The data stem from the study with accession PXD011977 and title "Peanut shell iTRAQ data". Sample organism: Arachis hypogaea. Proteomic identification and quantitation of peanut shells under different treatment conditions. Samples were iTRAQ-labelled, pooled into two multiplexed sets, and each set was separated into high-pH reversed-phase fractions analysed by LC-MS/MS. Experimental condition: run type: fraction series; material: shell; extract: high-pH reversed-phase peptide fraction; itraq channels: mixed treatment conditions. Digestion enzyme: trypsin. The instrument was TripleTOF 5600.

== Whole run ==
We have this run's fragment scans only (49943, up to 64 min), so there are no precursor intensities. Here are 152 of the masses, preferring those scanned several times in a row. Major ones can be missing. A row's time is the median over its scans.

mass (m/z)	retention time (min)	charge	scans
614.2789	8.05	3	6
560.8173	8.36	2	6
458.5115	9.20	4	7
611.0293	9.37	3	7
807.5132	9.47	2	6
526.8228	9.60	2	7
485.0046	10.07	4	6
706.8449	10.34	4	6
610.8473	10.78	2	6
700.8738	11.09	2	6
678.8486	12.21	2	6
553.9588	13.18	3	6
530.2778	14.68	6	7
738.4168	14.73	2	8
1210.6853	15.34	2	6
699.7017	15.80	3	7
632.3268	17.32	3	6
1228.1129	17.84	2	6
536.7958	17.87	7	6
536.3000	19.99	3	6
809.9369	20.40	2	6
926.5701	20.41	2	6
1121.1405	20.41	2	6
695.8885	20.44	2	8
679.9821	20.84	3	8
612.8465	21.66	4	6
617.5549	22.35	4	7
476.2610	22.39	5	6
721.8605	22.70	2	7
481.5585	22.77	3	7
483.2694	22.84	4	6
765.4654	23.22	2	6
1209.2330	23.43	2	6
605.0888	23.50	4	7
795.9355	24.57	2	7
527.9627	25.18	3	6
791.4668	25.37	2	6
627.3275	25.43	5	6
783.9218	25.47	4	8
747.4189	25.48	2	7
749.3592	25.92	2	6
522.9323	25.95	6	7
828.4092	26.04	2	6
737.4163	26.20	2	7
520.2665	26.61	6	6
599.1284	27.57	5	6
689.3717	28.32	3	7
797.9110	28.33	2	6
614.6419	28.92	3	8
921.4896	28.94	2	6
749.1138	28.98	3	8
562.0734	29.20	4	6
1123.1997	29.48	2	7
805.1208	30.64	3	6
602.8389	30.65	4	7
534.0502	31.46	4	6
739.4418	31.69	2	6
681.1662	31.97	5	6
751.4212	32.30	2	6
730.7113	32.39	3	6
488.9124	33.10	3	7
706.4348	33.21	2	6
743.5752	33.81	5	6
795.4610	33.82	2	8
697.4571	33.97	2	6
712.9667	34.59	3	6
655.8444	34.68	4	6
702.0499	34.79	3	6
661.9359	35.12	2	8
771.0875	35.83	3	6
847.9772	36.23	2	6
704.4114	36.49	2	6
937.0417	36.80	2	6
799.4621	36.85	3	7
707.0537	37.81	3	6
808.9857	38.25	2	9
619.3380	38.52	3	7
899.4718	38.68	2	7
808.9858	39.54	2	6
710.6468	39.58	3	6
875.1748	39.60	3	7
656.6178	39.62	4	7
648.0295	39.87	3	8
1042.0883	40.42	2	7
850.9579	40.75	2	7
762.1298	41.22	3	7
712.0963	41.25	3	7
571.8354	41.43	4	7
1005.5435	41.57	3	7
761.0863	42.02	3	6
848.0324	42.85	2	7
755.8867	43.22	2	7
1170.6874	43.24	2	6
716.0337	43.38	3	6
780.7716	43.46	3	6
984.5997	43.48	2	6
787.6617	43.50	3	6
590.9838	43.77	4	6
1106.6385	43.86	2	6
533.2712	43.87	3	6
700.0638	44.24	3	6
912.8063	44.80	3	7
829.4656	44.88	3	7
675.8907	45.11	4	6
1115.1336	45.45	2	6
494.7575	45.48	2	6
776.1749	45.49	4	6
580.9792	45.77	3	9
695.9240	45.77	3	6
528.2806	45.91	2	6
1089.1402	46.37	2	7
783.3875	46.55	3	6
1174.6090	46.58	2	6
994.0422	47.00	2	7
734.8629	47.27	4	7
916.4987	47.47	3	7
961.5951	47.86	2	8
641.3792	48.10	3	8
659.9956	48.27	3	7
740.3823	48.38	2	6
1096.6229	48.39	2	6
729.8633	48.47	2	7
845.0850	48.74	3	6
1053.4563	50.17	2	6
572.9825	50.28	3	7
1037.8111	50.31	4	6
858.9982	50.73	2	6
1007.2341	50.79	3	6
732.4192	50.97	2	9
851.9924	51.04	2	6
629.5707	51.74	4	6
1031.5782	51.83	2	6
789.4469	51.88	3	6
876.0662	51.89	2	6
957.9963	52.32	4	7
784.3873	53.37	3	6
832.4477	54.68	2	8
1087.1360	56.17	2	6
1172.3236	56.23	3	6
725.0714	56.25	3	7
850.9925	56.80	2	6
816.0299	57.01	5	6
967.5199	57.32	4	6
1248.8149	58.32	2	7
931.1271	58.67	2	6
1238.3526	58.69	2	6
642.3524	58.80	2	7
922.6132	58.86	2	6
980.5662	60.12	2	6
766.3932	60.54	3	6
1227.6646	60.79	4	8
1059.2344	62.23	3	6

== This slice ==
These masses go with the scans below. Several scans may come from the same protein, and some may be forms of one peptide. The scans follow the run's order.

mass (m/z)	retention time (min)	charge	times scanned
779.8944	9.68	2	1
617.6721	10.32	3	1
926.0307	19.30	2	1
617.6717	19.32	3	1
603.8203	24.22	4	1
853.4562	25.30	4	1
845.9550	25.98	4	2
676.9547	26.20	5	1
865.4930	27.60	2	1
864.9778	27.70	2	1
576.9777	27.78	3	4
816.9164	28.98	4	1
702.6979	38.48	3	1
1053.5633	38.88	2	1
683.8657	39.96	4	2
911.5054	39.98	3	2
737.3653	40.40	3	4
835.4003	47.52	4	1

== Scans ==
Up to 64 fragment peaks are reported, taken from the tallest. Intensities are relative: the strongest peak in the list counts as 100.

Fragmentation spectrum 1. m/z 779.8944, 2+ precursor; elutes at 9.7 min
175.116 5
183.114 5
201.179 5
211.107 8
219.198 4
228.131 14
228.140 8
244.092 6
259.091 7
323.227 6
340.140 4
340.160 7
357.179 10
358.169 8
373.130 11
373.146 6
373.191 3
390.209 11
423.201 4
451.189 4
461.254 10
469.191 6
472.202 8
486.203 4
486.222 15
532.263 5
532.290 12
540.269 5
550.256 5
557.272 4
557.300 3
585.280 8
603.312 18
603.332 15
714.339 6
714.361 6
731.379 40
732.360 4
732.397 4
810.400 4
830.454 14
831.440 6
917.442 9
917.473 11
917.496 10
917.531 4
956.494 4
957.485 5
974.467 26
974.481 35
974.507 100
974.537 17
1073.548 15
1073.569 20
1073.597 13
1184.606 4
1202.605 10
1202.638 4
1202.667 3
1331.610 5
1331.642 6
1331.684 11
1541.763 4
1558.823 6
Plausible peptides:
* LNEEVGSVQAAASQR (99%)
Peak identities: {"175.116": "y1+", "390.209": "y3+", "461.254": "y4+", "532.290": "y5+", "603.312": "y6+", "731.379": "y7+", "830.454": "y8+", "917.473": "y9+", "974.507": "y10+", "1073.569": "y11+", "1202.605": "y12+", "1331.642": "y13+", "228.131": "b2+", "357.179": "b3+", "486.222": "b4+", "585.280": "b5+", "714.361": "y7-NH3+", "956.494": "y10-H2O+", "957.485": "y10-NH3+", "1184.606": "y12-H2O+", "714.339": "y14-H2O++", "211.107": "b2-NH3+", "469.191": "b4-NH3+", "810.400": "b8-H2O+", "244.092": "int(NE)", "259.091": "int(EE)", "358.169": "int(AASQ)", "472.202": "int(NEEV)"}

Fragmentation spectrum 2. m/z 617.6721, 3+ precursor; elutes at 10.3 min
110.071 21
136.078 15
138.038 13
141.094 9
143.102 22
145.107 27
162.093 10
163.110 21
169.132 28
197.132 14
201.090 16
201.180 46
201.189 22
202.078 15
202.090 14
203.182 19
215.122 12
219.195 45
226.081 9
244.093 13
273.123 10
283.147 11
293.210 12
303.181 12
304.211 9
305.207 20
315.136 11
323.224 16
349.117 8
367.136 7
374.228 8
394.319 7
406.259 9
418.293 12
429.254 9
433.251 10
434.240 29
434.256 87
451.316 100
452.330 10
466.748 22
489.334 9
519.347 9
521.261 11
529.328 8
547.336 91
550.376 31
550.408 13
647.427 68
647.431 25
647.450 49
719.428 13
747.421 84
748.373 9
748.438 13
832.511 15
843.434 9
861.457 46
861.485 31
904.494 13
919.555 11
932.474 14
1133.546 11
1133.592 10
Plausible peptides:
* (itraq8)-ELAENASGGAPVK(itraq8) (99%)
Peak identities: {"451.316": "y1+", "550.376": "y2+", "647.431": "y3+", "832.511": "y6+", "919.555": "y7+", "434.256": "b1+", "547.336": "b2+", "747.421": "b4+", "861.457": "b5+", "1133.592": "b9+", "529.328": "b2-H2O+", "406.259": "a1+", "519.347": "a2+"}

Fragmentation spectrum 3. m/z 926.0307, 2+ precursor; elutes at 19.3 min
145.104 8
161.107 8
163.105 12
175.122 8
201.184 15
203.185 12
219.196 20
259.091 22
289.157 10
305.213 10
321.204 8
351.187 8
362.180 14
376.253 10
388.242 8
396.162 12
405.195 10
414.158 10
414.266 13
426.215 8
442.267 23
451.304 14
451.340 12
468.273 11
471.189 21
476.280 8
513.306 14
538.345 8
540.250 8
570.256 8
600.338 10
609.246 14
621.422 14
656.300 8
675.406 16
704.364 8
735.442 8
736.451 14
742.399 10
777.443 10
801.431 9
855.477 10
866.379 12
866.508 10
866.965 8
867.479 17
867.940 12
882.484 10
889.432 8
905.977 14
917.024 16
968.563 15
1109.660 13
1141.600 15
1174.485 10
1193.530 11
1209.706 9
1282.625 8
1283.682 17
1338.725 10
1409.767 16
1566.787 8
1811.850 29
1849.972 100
Plausible peptides:
* (itraq8)-HAELQLLHESLTR (99%)
Peak identities: {"476.280": "y4+", "855.477": "y7+", "968.563": "y8+", "1209.706": "y10+", "1338.725": "y11+", "1409.767": "y12+", "442.267": "b1+", "513.306": "b2+", "1109.660": "b7+", "917.024": "precursor-H2O++", "305.213": "cleaved tag"}

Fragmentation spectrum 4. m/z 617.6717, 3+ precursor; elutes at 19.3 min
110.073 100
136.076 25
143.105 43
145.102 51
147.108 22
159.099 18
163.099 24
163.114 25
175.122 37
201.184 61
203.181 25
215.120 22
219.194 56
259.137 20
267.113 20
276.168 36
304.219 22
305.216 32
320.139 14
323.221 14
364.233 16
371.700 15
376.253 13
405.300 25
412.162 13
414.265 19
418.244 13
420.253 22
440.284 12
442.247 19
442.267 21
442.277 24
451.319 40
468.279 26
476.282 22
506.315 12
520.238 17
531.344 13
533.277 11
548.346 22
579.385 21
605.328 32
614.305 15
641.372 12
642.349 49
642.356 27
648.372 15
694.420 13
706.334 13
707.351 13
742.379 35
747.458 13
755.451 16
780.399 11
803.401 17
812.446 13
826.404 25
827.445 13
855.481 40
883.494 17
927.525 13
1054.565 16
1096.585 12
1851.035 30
The same neutral mass as scan 3, at another charge and at about the same time. Recurring here: that scan's b1+, y4+ and y7+.
Plausible peptides:
* (itraq8)-HAELQLLHESLTR (99%)
Peak identities: {"175.122": "y1+", "276.168": "y2+", "476.282": "y4+", "605.328": "y5+", "742.379": "y6+", "371.700": "y6++", "855.481": "y7+", "442.267": "b1+", "642.349": "b3+", "883.494": "b5+", "442.247": "b5++", "259.137": "y2-NH3+", "1851.035": "precursor+", "364.233": "int(LLH)", "110.073": "imm(H)"}

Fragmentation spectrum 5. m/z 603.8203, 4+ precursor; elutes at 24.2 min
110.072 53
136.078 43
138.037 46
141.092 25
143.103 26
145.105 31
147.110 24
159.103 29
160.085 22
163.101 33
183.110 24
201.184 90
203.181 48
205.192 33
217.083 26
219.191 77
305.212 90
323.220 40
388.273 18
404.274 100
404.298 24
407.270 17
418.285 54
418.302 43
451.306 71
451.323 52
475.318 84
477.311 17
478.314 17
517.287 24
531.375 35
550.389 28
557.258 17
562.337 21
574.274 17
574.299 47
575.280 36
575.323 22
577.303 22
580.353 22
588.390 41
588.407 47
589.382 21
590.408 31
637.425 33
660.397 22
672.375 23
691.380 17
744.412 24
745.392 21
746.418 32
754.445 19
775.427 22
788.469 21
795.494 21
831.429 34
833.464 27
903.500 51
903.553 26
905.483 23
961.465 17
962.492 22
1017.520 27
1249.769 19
Plausible peptides:
* (itraq8)-ILEDQIAESGEQSASVK(itraq8) (90%)
Peak identities: {"451.323": "y1+", "550.389": "y2+", "637.425": "y3+", "795.494": "y5+", "418.302": "b1+", "531.375": "b2+", "903.500": "b5+", "746.418": "y12-H2O++"}

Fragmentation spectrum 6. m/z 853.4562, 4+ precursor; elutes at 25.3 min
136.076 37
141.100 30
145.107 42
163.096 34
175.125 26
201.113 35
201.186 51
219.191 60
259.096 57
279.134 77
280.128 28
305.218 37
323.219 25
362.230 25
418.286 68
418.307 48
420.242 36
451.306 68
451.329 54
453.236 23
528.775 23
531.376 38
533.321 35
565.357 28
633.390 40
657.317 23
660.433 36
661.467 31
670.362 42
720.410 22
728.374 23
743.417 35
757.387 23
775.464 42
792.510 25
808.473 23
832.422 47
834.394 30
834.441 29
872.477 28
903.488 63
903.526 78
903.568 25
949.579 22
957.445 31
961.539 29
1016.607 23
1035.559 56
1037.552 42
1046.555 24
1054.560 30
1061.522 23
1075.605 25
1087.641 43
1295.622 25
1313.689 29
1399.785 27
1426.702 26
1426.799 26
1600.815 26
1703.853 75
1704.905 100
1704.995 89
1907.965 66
Plausible peptides:
* (itraq8)-ILEDQIAESGEQSTSVK(itraq8)DEYEK(itraq8) (90%)
Peak identities: {"451.329": "y1+", "743.417": "y3+", "872.477": "y4+", "961.539": "y11++", "1054.560": "y13++", "418.307": "b1+", "531.376": "b2+", "660.433": "b3+", "775.464": "b4+", "903.526": "b5+", "1016.607": "b6+", "1087.641": "b7+", "1704.905": "b13+", "1600.815": "b12-NH3+", "136.076": "imm(Y)", "305.218": "cleaved tag"}

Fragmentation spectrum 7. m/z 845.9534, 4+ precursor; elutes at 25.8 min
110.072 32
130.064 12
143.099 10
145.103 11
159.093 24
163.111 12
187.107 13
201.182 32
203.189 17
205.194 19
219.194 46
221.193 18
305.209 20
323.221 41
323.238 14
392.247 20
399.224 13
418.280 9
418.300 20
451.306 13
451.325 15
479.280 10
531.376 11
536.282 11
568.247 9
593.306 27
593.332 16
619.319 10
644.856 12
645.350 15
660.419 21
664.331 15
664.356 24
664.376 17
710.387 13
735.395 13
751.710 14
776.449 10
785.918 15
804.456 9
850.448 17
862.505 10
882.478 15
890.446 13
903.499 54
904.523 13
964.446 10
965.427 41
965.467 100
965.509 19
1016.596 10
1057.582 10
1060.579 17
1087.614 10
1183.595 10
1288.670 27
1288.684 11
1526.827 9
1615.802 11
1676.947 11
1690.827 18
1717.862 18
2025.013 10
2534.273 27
Relative to scan 5, the neutral mass is about 968.53 Da heavier. The peaks in common include scan 5's b1+, b2+, b5+ and y1+.
Plausible peptides:
* (itraq8)-ILEDQIAESGEQSASVK(itraq8)DEYEK(itraq8) (90%)
Peak identities: {"451.325": "y1+", "710.387": "y6++", "1676.947": "y9+", "882.478": "y10++", "418.300": "b1+", "531.376": "b2+", "660.419": "b3+", "903.499": "b5+", "1016.596": "b6+", "1087.614": "b7+", "305.209": "cleaved tag"}

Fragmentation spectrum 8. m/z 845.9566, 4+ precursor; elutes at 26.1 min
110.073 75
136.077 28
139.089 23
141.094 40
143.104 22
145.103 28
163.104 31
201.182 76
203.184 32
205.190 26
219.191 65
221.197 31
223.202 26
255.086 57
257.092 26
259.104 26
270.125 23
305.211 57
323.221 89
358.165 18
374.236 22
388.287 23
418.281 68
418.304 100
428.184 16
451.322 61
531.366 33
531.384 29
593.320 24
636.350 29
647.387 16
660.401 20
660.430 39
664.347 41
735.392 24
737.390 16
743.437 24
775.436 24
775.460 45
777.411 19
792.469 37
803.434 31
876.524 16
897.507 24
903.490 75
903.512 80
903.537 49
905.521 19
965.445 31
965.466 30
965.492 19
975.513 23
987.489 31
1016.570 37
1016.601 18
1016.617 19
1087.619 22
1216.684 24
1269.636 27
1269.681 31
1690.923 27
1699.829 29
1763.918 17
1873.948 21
The same precursor as scan 7 and at about the same time. Recurring here: that scan's b1+, b2+, b3+, b5+, b6+, b7+ and y1+.
Plausible peptides:
* (itraq8)-ILEDQIAESGEQSASVK(itraq8)DEYEK(itraq8) (99%)
Peak identities: {"451.322": "y1+", "743.437": "y3+", "987.489": "y5+", "418.304": "b1+", "531.384": "b2+", "660.430": "b3+", "775.460": "b4+", "903.512": "b5+", "1016.601": "b6+", "1087.619": "b7+", "1216.684": "b8+", "358.165": "int(LED)", "136.077": "imm(Y)"}

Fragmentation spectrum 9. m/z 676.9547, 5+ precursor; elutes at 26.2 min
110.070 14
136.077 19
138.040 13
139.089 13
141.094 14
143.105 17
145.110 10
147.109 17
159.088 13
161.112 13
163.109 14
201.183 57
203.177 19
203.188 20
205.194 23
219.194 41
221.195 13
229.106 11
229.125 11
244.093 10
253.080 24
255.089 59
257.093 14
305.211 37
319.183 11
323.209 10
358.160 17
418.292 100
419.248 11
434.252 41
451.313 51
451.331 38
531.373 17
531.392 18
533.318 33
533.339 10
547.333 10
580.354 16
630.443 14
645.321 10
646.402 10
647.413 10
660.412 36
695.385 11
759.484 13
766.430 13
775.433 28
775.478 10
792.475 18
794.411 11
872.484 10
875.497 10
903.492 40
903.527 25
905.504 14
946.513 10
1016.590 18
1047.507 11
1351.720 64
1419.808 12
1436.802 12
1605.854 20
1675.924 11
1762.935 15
The same neutral mass as scan 7, at another charge and at about the same time. Shared peaks include scan 7's b1+, b2+, b3+, b5+, b6+ and y1+.
Plausible peptides:
* (itraq8)-ILEDQIAESGEQSASVK(itraq8)DEYEK(itraq8) (90%)
Peak identities: {"451.313": "y1+", "580.354": "y2+", "872.484": "y4+", "1419.808": "y6+", "1605.854": "y8+", "946.513": "y11++", "418.292": "b1+", "531.373": "b2+", "660.412": "b3+", "775.433": "b4+", "903.492": "b5+", "1016.590": "b6+", "136.077": "imm(Y)", "305.211": "cleaved tag"}

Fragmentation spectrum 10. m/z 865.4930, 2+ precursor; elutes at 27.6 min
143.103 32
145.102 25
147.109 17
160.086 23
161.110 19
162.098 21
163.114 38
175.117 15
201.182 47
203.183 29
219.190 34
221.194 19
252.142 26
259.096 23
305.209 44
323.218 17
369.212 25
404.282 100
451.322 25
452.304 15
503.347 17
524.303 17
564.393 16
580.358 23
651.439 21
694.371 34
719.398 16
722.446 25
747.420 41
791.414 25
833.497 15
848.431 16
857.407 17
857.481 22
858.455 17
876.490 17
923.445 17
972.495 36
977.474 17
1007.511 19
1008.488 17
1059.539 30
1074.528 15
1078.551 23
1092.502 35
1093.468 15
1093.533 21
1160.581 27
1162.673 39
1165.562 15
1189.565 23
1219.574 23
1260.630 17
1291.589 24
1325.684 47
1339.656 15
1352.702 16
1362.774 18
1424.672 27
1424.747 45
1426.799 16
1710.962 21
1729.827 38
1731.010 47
Plausible peptides:
* (itraq8)-VVEDEMASLK(itraq8) selected as M+1 (99%)
Peak identities: {"451.322": "y1+", "564.393": "y2+", "651.439": "y3+", "1325.684": "y9+", "404.282": "b1+", "503.347": "b2+", "747.420": "b4+", "1007.511": "b6+", "1078.551": "b7+", "1165.562": "b8+", "858.455": "b5-H2O+", "1260.630": "b9-H2O+"}

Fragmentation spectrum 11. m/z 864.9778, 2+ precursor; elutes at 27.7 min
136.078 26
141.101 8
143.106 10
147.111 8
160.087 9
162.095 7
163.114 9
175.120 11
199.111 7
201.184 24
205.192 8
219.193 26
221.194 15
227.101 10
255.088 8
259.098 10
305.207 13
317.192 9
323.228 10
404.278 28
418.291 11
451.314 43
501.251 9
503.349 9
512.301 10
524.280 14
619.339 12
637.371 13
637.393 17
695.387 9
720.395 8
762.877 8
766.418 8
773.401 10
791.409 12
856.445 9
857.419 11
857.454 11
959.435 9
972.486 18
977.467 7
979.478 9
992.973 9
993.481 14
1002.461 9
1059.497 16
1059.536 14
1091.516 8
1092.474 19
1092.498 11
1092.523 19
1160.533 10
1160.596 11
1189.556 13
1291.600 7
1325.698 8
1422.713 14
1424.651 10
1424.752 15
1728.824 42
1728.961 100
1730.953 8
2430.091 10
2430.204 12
Plausible peptides:
* (itraq8)-VVEDEMASLK(itraq8) (90%)
Peak identities: {"451.314": "y1+", "1325.698": "y9+", "404.278": "b1+", "503.349": "b2+", "1728.961": "precursor+"}

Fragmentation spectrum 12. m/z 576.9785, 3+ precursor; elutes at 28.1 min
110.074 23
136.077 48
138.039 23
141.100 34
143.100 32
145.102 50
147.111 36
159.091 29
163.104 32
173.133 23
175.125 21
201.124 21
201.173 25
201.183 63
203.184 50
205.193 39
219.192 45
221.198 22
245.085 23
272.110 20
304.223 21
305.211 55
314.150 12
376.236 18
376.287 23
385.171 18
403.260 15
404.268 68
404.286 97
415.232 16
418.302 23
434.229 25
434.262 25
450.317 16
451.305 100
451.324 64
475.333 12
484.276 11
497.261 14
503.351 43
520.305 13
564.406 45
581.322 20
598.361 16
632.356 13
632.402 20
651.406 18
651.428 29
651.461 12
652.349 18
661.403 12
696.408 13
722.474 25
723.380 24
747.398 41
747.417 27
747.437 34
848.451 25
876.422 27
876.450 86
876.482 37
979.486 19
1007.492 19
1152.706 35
Same neutral mass as scan 11, at another charge and at about the same time. The peaks in common include that scan's b1+, b2+ and y1+.
Plausible peptides:
* (itraq8)-VVEDEMASLK(itraq8) (99%)
Peak identities: {"451.324": "y1+", "564.406": "y2+", "651.428": "y3+", "722.474": "y4+", "404.286": "b1+", "503.351": "b2+", "632.402": "b3+", "747.417": "b4+", "876.450": "b5+", "1007.492": "b6+", "376.287": "a1+", "305.211": "cleaved tag"}

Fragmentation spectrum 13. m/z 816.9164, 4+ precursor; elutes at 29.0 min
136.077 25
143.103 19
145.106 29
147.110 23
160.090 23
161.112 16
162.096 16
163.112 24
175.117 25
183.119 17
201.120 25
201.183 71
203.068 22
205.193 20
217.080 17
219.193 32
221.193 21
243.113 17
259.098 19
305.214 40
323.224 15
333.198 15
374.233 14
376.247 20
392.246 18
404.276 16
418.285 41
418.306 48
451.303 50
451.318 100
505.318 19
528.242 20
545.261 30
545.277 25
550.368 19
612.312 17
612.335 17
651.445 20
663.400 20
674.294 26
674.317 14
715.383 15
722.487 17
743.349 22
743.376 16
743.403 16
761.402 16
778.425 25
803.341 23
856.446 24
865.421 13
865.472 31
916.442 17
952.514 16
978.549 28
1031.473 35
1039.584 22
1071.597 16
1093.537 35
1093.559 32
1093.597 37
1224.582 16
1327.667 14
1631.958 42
Plausible peptides:
* (itraq8)-LSTGDSLDMTQQDESSIISN(deam)DATVK(itraq8) (35%)
* (itraq8)-LSTGDSLDMTQQDESSIISNDATVK(itraq8) selected as M+1 (35%)
Deamidation and a 13C precursor both add about 1 Da.
Peak identities for the leading candidate: {"451.318": "y1+", "651.445": "y3+", "952.514": "y6+", "663.400": "b4+", "778.425": "b5+", "865.472": "b6+", "978.549": "b7+", "1093.559": "b8+", "305.214": "cleaved tag"}

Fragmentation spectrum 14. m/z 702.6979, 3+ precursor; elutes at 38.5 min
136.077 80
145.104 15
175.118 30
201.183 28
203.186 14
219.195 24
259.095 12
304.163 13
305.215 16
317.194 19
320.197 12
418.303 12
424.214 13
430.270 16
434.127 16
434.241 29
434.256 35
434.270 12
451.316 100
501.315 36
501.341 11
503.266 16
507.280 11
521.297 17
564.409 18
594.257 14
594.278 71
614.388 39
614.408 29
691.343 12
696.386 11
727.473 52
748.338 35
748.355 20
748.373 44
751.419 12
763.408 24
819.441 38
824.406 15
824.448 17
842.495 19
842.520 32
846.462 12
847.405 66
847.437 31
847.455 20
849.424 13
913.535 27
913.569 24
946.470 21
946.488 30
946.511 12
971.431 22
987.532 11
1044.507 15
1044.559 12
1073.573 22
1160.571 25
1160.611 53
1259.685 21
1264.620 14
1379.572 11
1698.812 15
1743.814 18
Plausible peptides:
* (itraq8)-EC(cam)PGVVSC(cam)ADILALAAR (99%)
Peak identities: {"175.118": "y1+", "317.194": "y3+", "430.270": "y4+", "501.315": "y5+", "614.408": "y6+", "727.473": "y7+", "842.520": "y8+", "913.535": "y9+", "1073.573": "y10+", "1160.611": "y11+", "1259.685": "y12+", "434.256": "b1+", "594.278": "b2+", "691.343": "b3+", "748.355": "b4+", "847.437": "b5+", "946.488": "b6+", "1264.620": "b9+", "305.215": "cleaved tag"}

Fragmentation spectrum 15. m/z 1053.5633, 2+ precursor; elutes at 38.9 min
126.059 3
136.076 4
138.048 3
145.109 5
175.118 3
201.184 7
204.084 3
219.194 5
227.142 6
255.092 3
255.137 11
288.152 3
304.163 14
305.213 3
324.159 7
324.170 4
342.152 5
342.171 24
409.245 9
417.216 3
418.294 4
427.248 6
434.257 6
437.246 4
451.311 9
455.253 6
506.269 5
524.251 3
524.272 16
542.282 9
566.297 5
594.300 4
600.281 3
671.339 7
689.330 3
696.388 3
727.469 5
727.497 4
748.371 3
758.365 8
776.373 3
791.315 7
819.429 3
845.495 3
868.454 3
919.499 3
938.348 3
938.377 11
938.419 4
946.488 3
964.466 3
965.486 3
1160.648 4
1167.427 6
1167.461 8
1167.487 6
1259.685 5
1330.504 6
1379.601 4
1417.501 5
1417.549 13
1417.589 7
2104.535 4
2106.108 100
The same neutral mass as scan 14, at another charge and at about the same time. Recurring here: scan 14's b1+, b4+, b6+, y1+, y7+ and y12+.
Plausible peptides:
* (itraq8)-EC(cam)PGVVSC(cam)ADILALAAR (90%)
Peak identities: {"175.118": "y1+", "727.469": "y7+", "1259.685": "y12+", "434.257": "b1+", "748.371": "b4+", "946.488": "b6+", "1379.601": "b10+", "566.297": "a2+", "305.213": "cleaved tag"}

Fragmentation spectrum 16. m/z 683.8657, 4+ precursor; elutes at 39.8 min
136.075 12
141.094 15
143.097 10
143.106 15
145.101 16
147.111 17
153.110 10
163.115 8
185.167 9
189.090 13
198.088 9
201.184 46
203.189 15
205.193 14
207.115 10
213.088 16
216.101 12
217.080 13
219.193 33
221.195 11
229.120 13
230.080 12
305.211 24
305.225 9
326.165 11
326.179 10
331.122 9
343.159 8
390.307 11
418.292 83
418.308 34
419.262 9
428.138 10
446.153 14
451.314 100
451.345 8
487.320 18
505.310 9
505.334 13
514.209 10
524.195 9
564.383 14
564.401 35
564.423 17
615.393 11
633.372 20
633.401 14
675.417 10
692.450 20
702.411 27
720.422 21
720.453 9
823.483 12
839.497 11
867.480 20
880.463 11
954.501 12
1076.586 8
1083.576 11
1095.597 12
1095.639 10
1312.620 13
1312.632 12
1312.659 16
Plausible peptides:
* (itraq8)-ISQSFSENDLLVGTNMQLK(itraq8) (99%)
Peak identities: {"451.314": "y1+", "564.401": "y2+", "692.450": "y3+", "823.483": "y4+", "1095.597": "y7+", "418.292": "b1+", "505.334": "b2+", "633.372": "b3+", "720.422": "b4+", "867.480": "b5+", "954.501": "b6+", "1083.576": "b7+", "1312.632": "b9+", "675.417": "y3-NH3+", "487.320": "b2-H2O+", "702.411": "b4-H2O+", "390.307": "a1+", "331.122": "int(SEN)", "343.159": "int(NDL)", "305.211": "cleaved tag"}

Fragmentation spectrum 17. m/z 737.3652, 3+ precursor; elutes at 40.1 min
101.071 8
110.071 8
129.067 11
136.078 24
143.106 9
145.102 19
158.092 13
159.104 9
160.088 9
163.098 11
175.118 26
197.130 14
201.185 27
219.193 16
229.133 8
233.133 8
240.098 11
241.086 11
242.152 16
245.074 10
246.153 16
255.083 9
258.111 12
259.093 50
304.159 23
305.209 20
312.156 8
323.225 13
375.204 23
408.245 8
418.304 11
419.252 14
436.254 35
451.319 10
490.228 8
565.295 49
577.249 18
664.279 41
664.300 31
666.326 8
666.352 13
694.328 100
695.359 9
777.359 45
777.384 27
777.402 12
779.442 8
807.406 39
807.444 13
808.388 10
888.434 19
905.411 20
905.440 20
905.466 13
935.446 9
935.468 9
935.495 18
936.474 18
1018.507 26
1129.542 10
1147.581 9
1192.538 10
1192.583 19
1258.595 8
Plausible peptides:
* (itraq8)-MEELQQELQLSSDEAR (99%)
Peak identities: {"175.118": "y1+", "246.153": "y2+", "375.204": "y3+", "490.228": "y4+", "577.249": "y5+", "664.300": "y6+", "777.384": "y7+", "905.440": "y8+", "1018.507": "y9+", "1147.581": "y10+", "436.254": "b1+", "565.295": "b2+", "694.328": "b3+", "807.406": "b4+", "935.468": "b5+", "1192.583": "b7+", "158.092": "y1-NH3+", "229.133": "y2-NH3+", "1129.542": "y10-H2O+", "1258.595": "y11-NH3+", "666.352": "a3+", "240.098": "int(QE-H2O)", "242.152": "int(LQ)", "258.111": "int(QE)", "259.093": "int(EE)", "101.071": "imm(Q)"}

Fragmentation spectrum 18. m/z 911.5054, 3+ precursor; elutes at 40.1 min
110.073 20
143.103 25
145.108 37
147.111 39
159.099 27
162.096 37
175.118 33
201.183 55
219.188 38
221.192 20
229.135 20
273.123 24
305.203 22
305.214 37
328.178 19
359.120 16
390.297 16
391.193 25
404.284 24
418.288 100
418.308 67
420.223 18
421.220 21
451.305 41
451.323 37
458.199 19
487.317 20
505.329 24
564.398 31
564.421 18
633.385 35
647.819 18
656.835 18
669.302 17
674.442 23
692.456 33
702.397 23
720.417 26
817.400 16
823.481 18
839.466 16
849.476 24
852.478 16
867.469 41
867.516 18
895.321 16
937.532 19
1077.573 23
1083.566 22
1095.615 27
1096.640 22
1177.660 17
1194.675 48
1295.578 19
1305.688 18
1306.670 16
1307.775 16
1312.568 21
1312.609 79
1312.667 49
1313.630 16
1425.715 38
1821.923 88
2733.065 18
The same neutral mass as scan 16, in a different charge state and at about the same time. Recurring here: scan 16's b3+, b4+, b7+, b9+, y1+, y2+, y3+ and y7+.
Plausible peptides:
* (itraq8)-ISQSFSENDLLVGTNMQLK(itraq8) (99%)
Peak identities: {"451.323": "y1+", "564.398": "y2+", "692.456": "y3+", "937.532": "y5+", "1095.615": "y7+", "1194.675": "y8+", "1307.775": "y9+", "418.288": "b1+", "505.329": "b2+", "633.385": "b3+", "720.417": "b4+", "1083.566": "b7+", "1312.609": "b9+", "1425.715": "b10+", "1177.660": "y8-NH3+", "487.317": "b2-H2O+", "702.397": "b4-H2O+", "849.476": "b5-H2O+", "390.297": "a1+", "359.120": "int(END)", "305.214": "cleaved tag"}

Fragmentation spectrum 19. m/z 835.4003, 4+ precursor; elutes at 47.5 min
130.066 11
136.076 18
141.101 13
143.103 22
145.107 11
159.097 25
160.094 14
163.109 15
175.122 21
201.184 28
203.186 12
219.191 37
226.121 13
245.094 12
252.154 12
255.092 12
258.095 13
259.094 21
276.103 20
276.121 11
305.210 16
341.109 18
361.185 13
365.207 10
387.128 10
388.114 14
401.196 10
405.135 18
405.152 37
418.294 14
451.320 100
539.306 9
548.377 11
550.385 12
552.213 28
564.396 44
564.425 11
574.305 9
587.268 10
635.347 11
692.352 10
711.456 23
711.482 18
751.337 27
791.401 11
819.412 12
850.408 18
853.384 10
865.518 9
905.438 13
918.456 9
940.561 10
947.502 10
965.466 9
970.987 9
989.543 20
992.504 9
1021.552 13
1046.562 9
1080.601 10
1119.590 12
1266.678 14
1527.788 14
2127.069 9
Plausible peptides:
* (itraq8)-GSGEGVNSWIVHLEGGGWC(cam)SDVSSC(cam)LER (90%)
Peak identities: {"175.122": "y1+", "751.337": "y6+", "850.408": "y7+", "692.352": "b5+", "992.504": "b8+", "1527.788": "b12+", "970.987": "b17++", "2127.069": "b18+", "305.210": "cleaved tag"}

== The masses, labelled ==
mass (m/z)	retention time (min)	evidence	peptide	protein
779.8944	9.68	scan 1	LNEEVGSVQAAASQR	WIT1/2 N-terminal helical bundle domain-containing protein (A0A445E2K3)
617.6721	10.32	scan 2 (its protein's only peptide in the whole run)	(itraq8)-ELAENASGGAPVK(itraq8)	UBC core domain-containing protein (A0A444Z9T6) (rests on one peptide)
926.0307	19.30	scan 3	(itraq8)-HAELQLLHESLTR	WIT1/2 N-terminal helical bundle domain-containing protein (A0A445E2K3)
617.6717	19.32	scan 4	(itraq8)-HAELQLLHESLTR	WIT1/2 N-terminal helical bundle domain-containing protein (A0A445E2K3)
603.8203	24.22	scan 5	(itraq8)-ILEDQIAESGEQSASVK(itraq8)	WIT1/2 N-terminal helical bundle domain-containing protein (A0A445E2K3)
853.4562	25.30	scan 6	(itraq8)-ILEDQIAESGEQSTSVK(itraq8)DEYEK(itraq8)	a variant or close relative of WIT1/2 N-terminal helical bundle domain-containing protein (A0A445E2K3)
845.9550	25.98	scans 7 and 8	(itraq8)-ILEDQIAESGEQSASVK(itraq8)DEYEK(itraq8)	WIT1/2 N-terminal helical bundle domain-containing protein (A0A445E2K3)
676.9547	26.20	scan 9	(itraq8)-ILEDQIAESGEQSASVK(itraq8)DEYEK(itraq8)	WIT1/2 N-terminal helical bundle domain-containing protein (A0A445E2K3)
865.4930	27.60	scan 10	(itraq8)-VVEDEMASLK(itraq8) selected as M+1	WIT1/2 N-terminal helical bundle domain-containing protein (A0A445E2K3)
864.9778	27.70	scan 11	(itraq8)-VVEDEMASLK(itraq8)	WIT1/2 N-terminal helical bundle domain-containing protein (A0A445E2K3)
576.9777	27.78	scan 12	(itraq8)-VVEDEMASLK(itraq8)	WIT1/2 N-terminal helical bundle domain-containing protein (A0A445E2K3)
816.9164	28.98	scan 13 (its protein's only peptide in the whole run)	(itraq8)-LSTGDSLDMTQQDESSIISN(deam)DATVK(itraq8) (only a guess)	Nucleoside phosphorylase domain-containing protein (A0A445BSI7), if the peptide is right (rests on one peptide)
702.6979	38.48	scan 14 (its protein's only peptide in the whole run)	(itraq8)-EC(cam)PGVVSC(cam)ADILALAAR	Peroxidase (A0A444YDQ8) (rests on one peptide)
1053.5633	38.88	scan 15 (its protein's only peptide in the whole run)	(itraq8)-EC(cam)PGVVSC(cam)ADILALAAR	Peroxidase (A0A444YDQ8) (rests on one peptide)
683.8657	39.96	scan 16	(itraq8)-ISQSFSENDLLVGTNMQLK(itraq8)	WIT1/2 N-terminal helical bundle domain-containing protein (A0A445E2K3)
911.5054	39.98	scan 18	(itraq8)-ISQSFSENDLLVGTNMQLK(itraq8)	WIT1/2 N-terminal helical bundle domain-containing protein (A0A445E2K3)
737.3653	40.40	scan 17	(itraq8)-MEELQQELQLSSDEAR	WIT1/2 N-terminal helical bundle domain-containing protein (A0A445E2K3)
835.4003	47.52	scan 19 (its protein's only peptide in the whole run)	(itraq8)-GSGEGVNSWIVHLEGGGWC(cam)SDVSSC(cam)LER	Pectin acetylesterase (A0A444WW60) (rests on one peptide)

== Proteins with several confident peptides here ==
- Scans 1, 3, 4, 5, 6, 7, 8, 9, 10, 11, 12, 16, 17 and 18: 8 peptides of WIT1/2 N-terminal helical bundle domain-containing protein (Ahy_A03g016214, A0A445E2K3) or of its close relatives.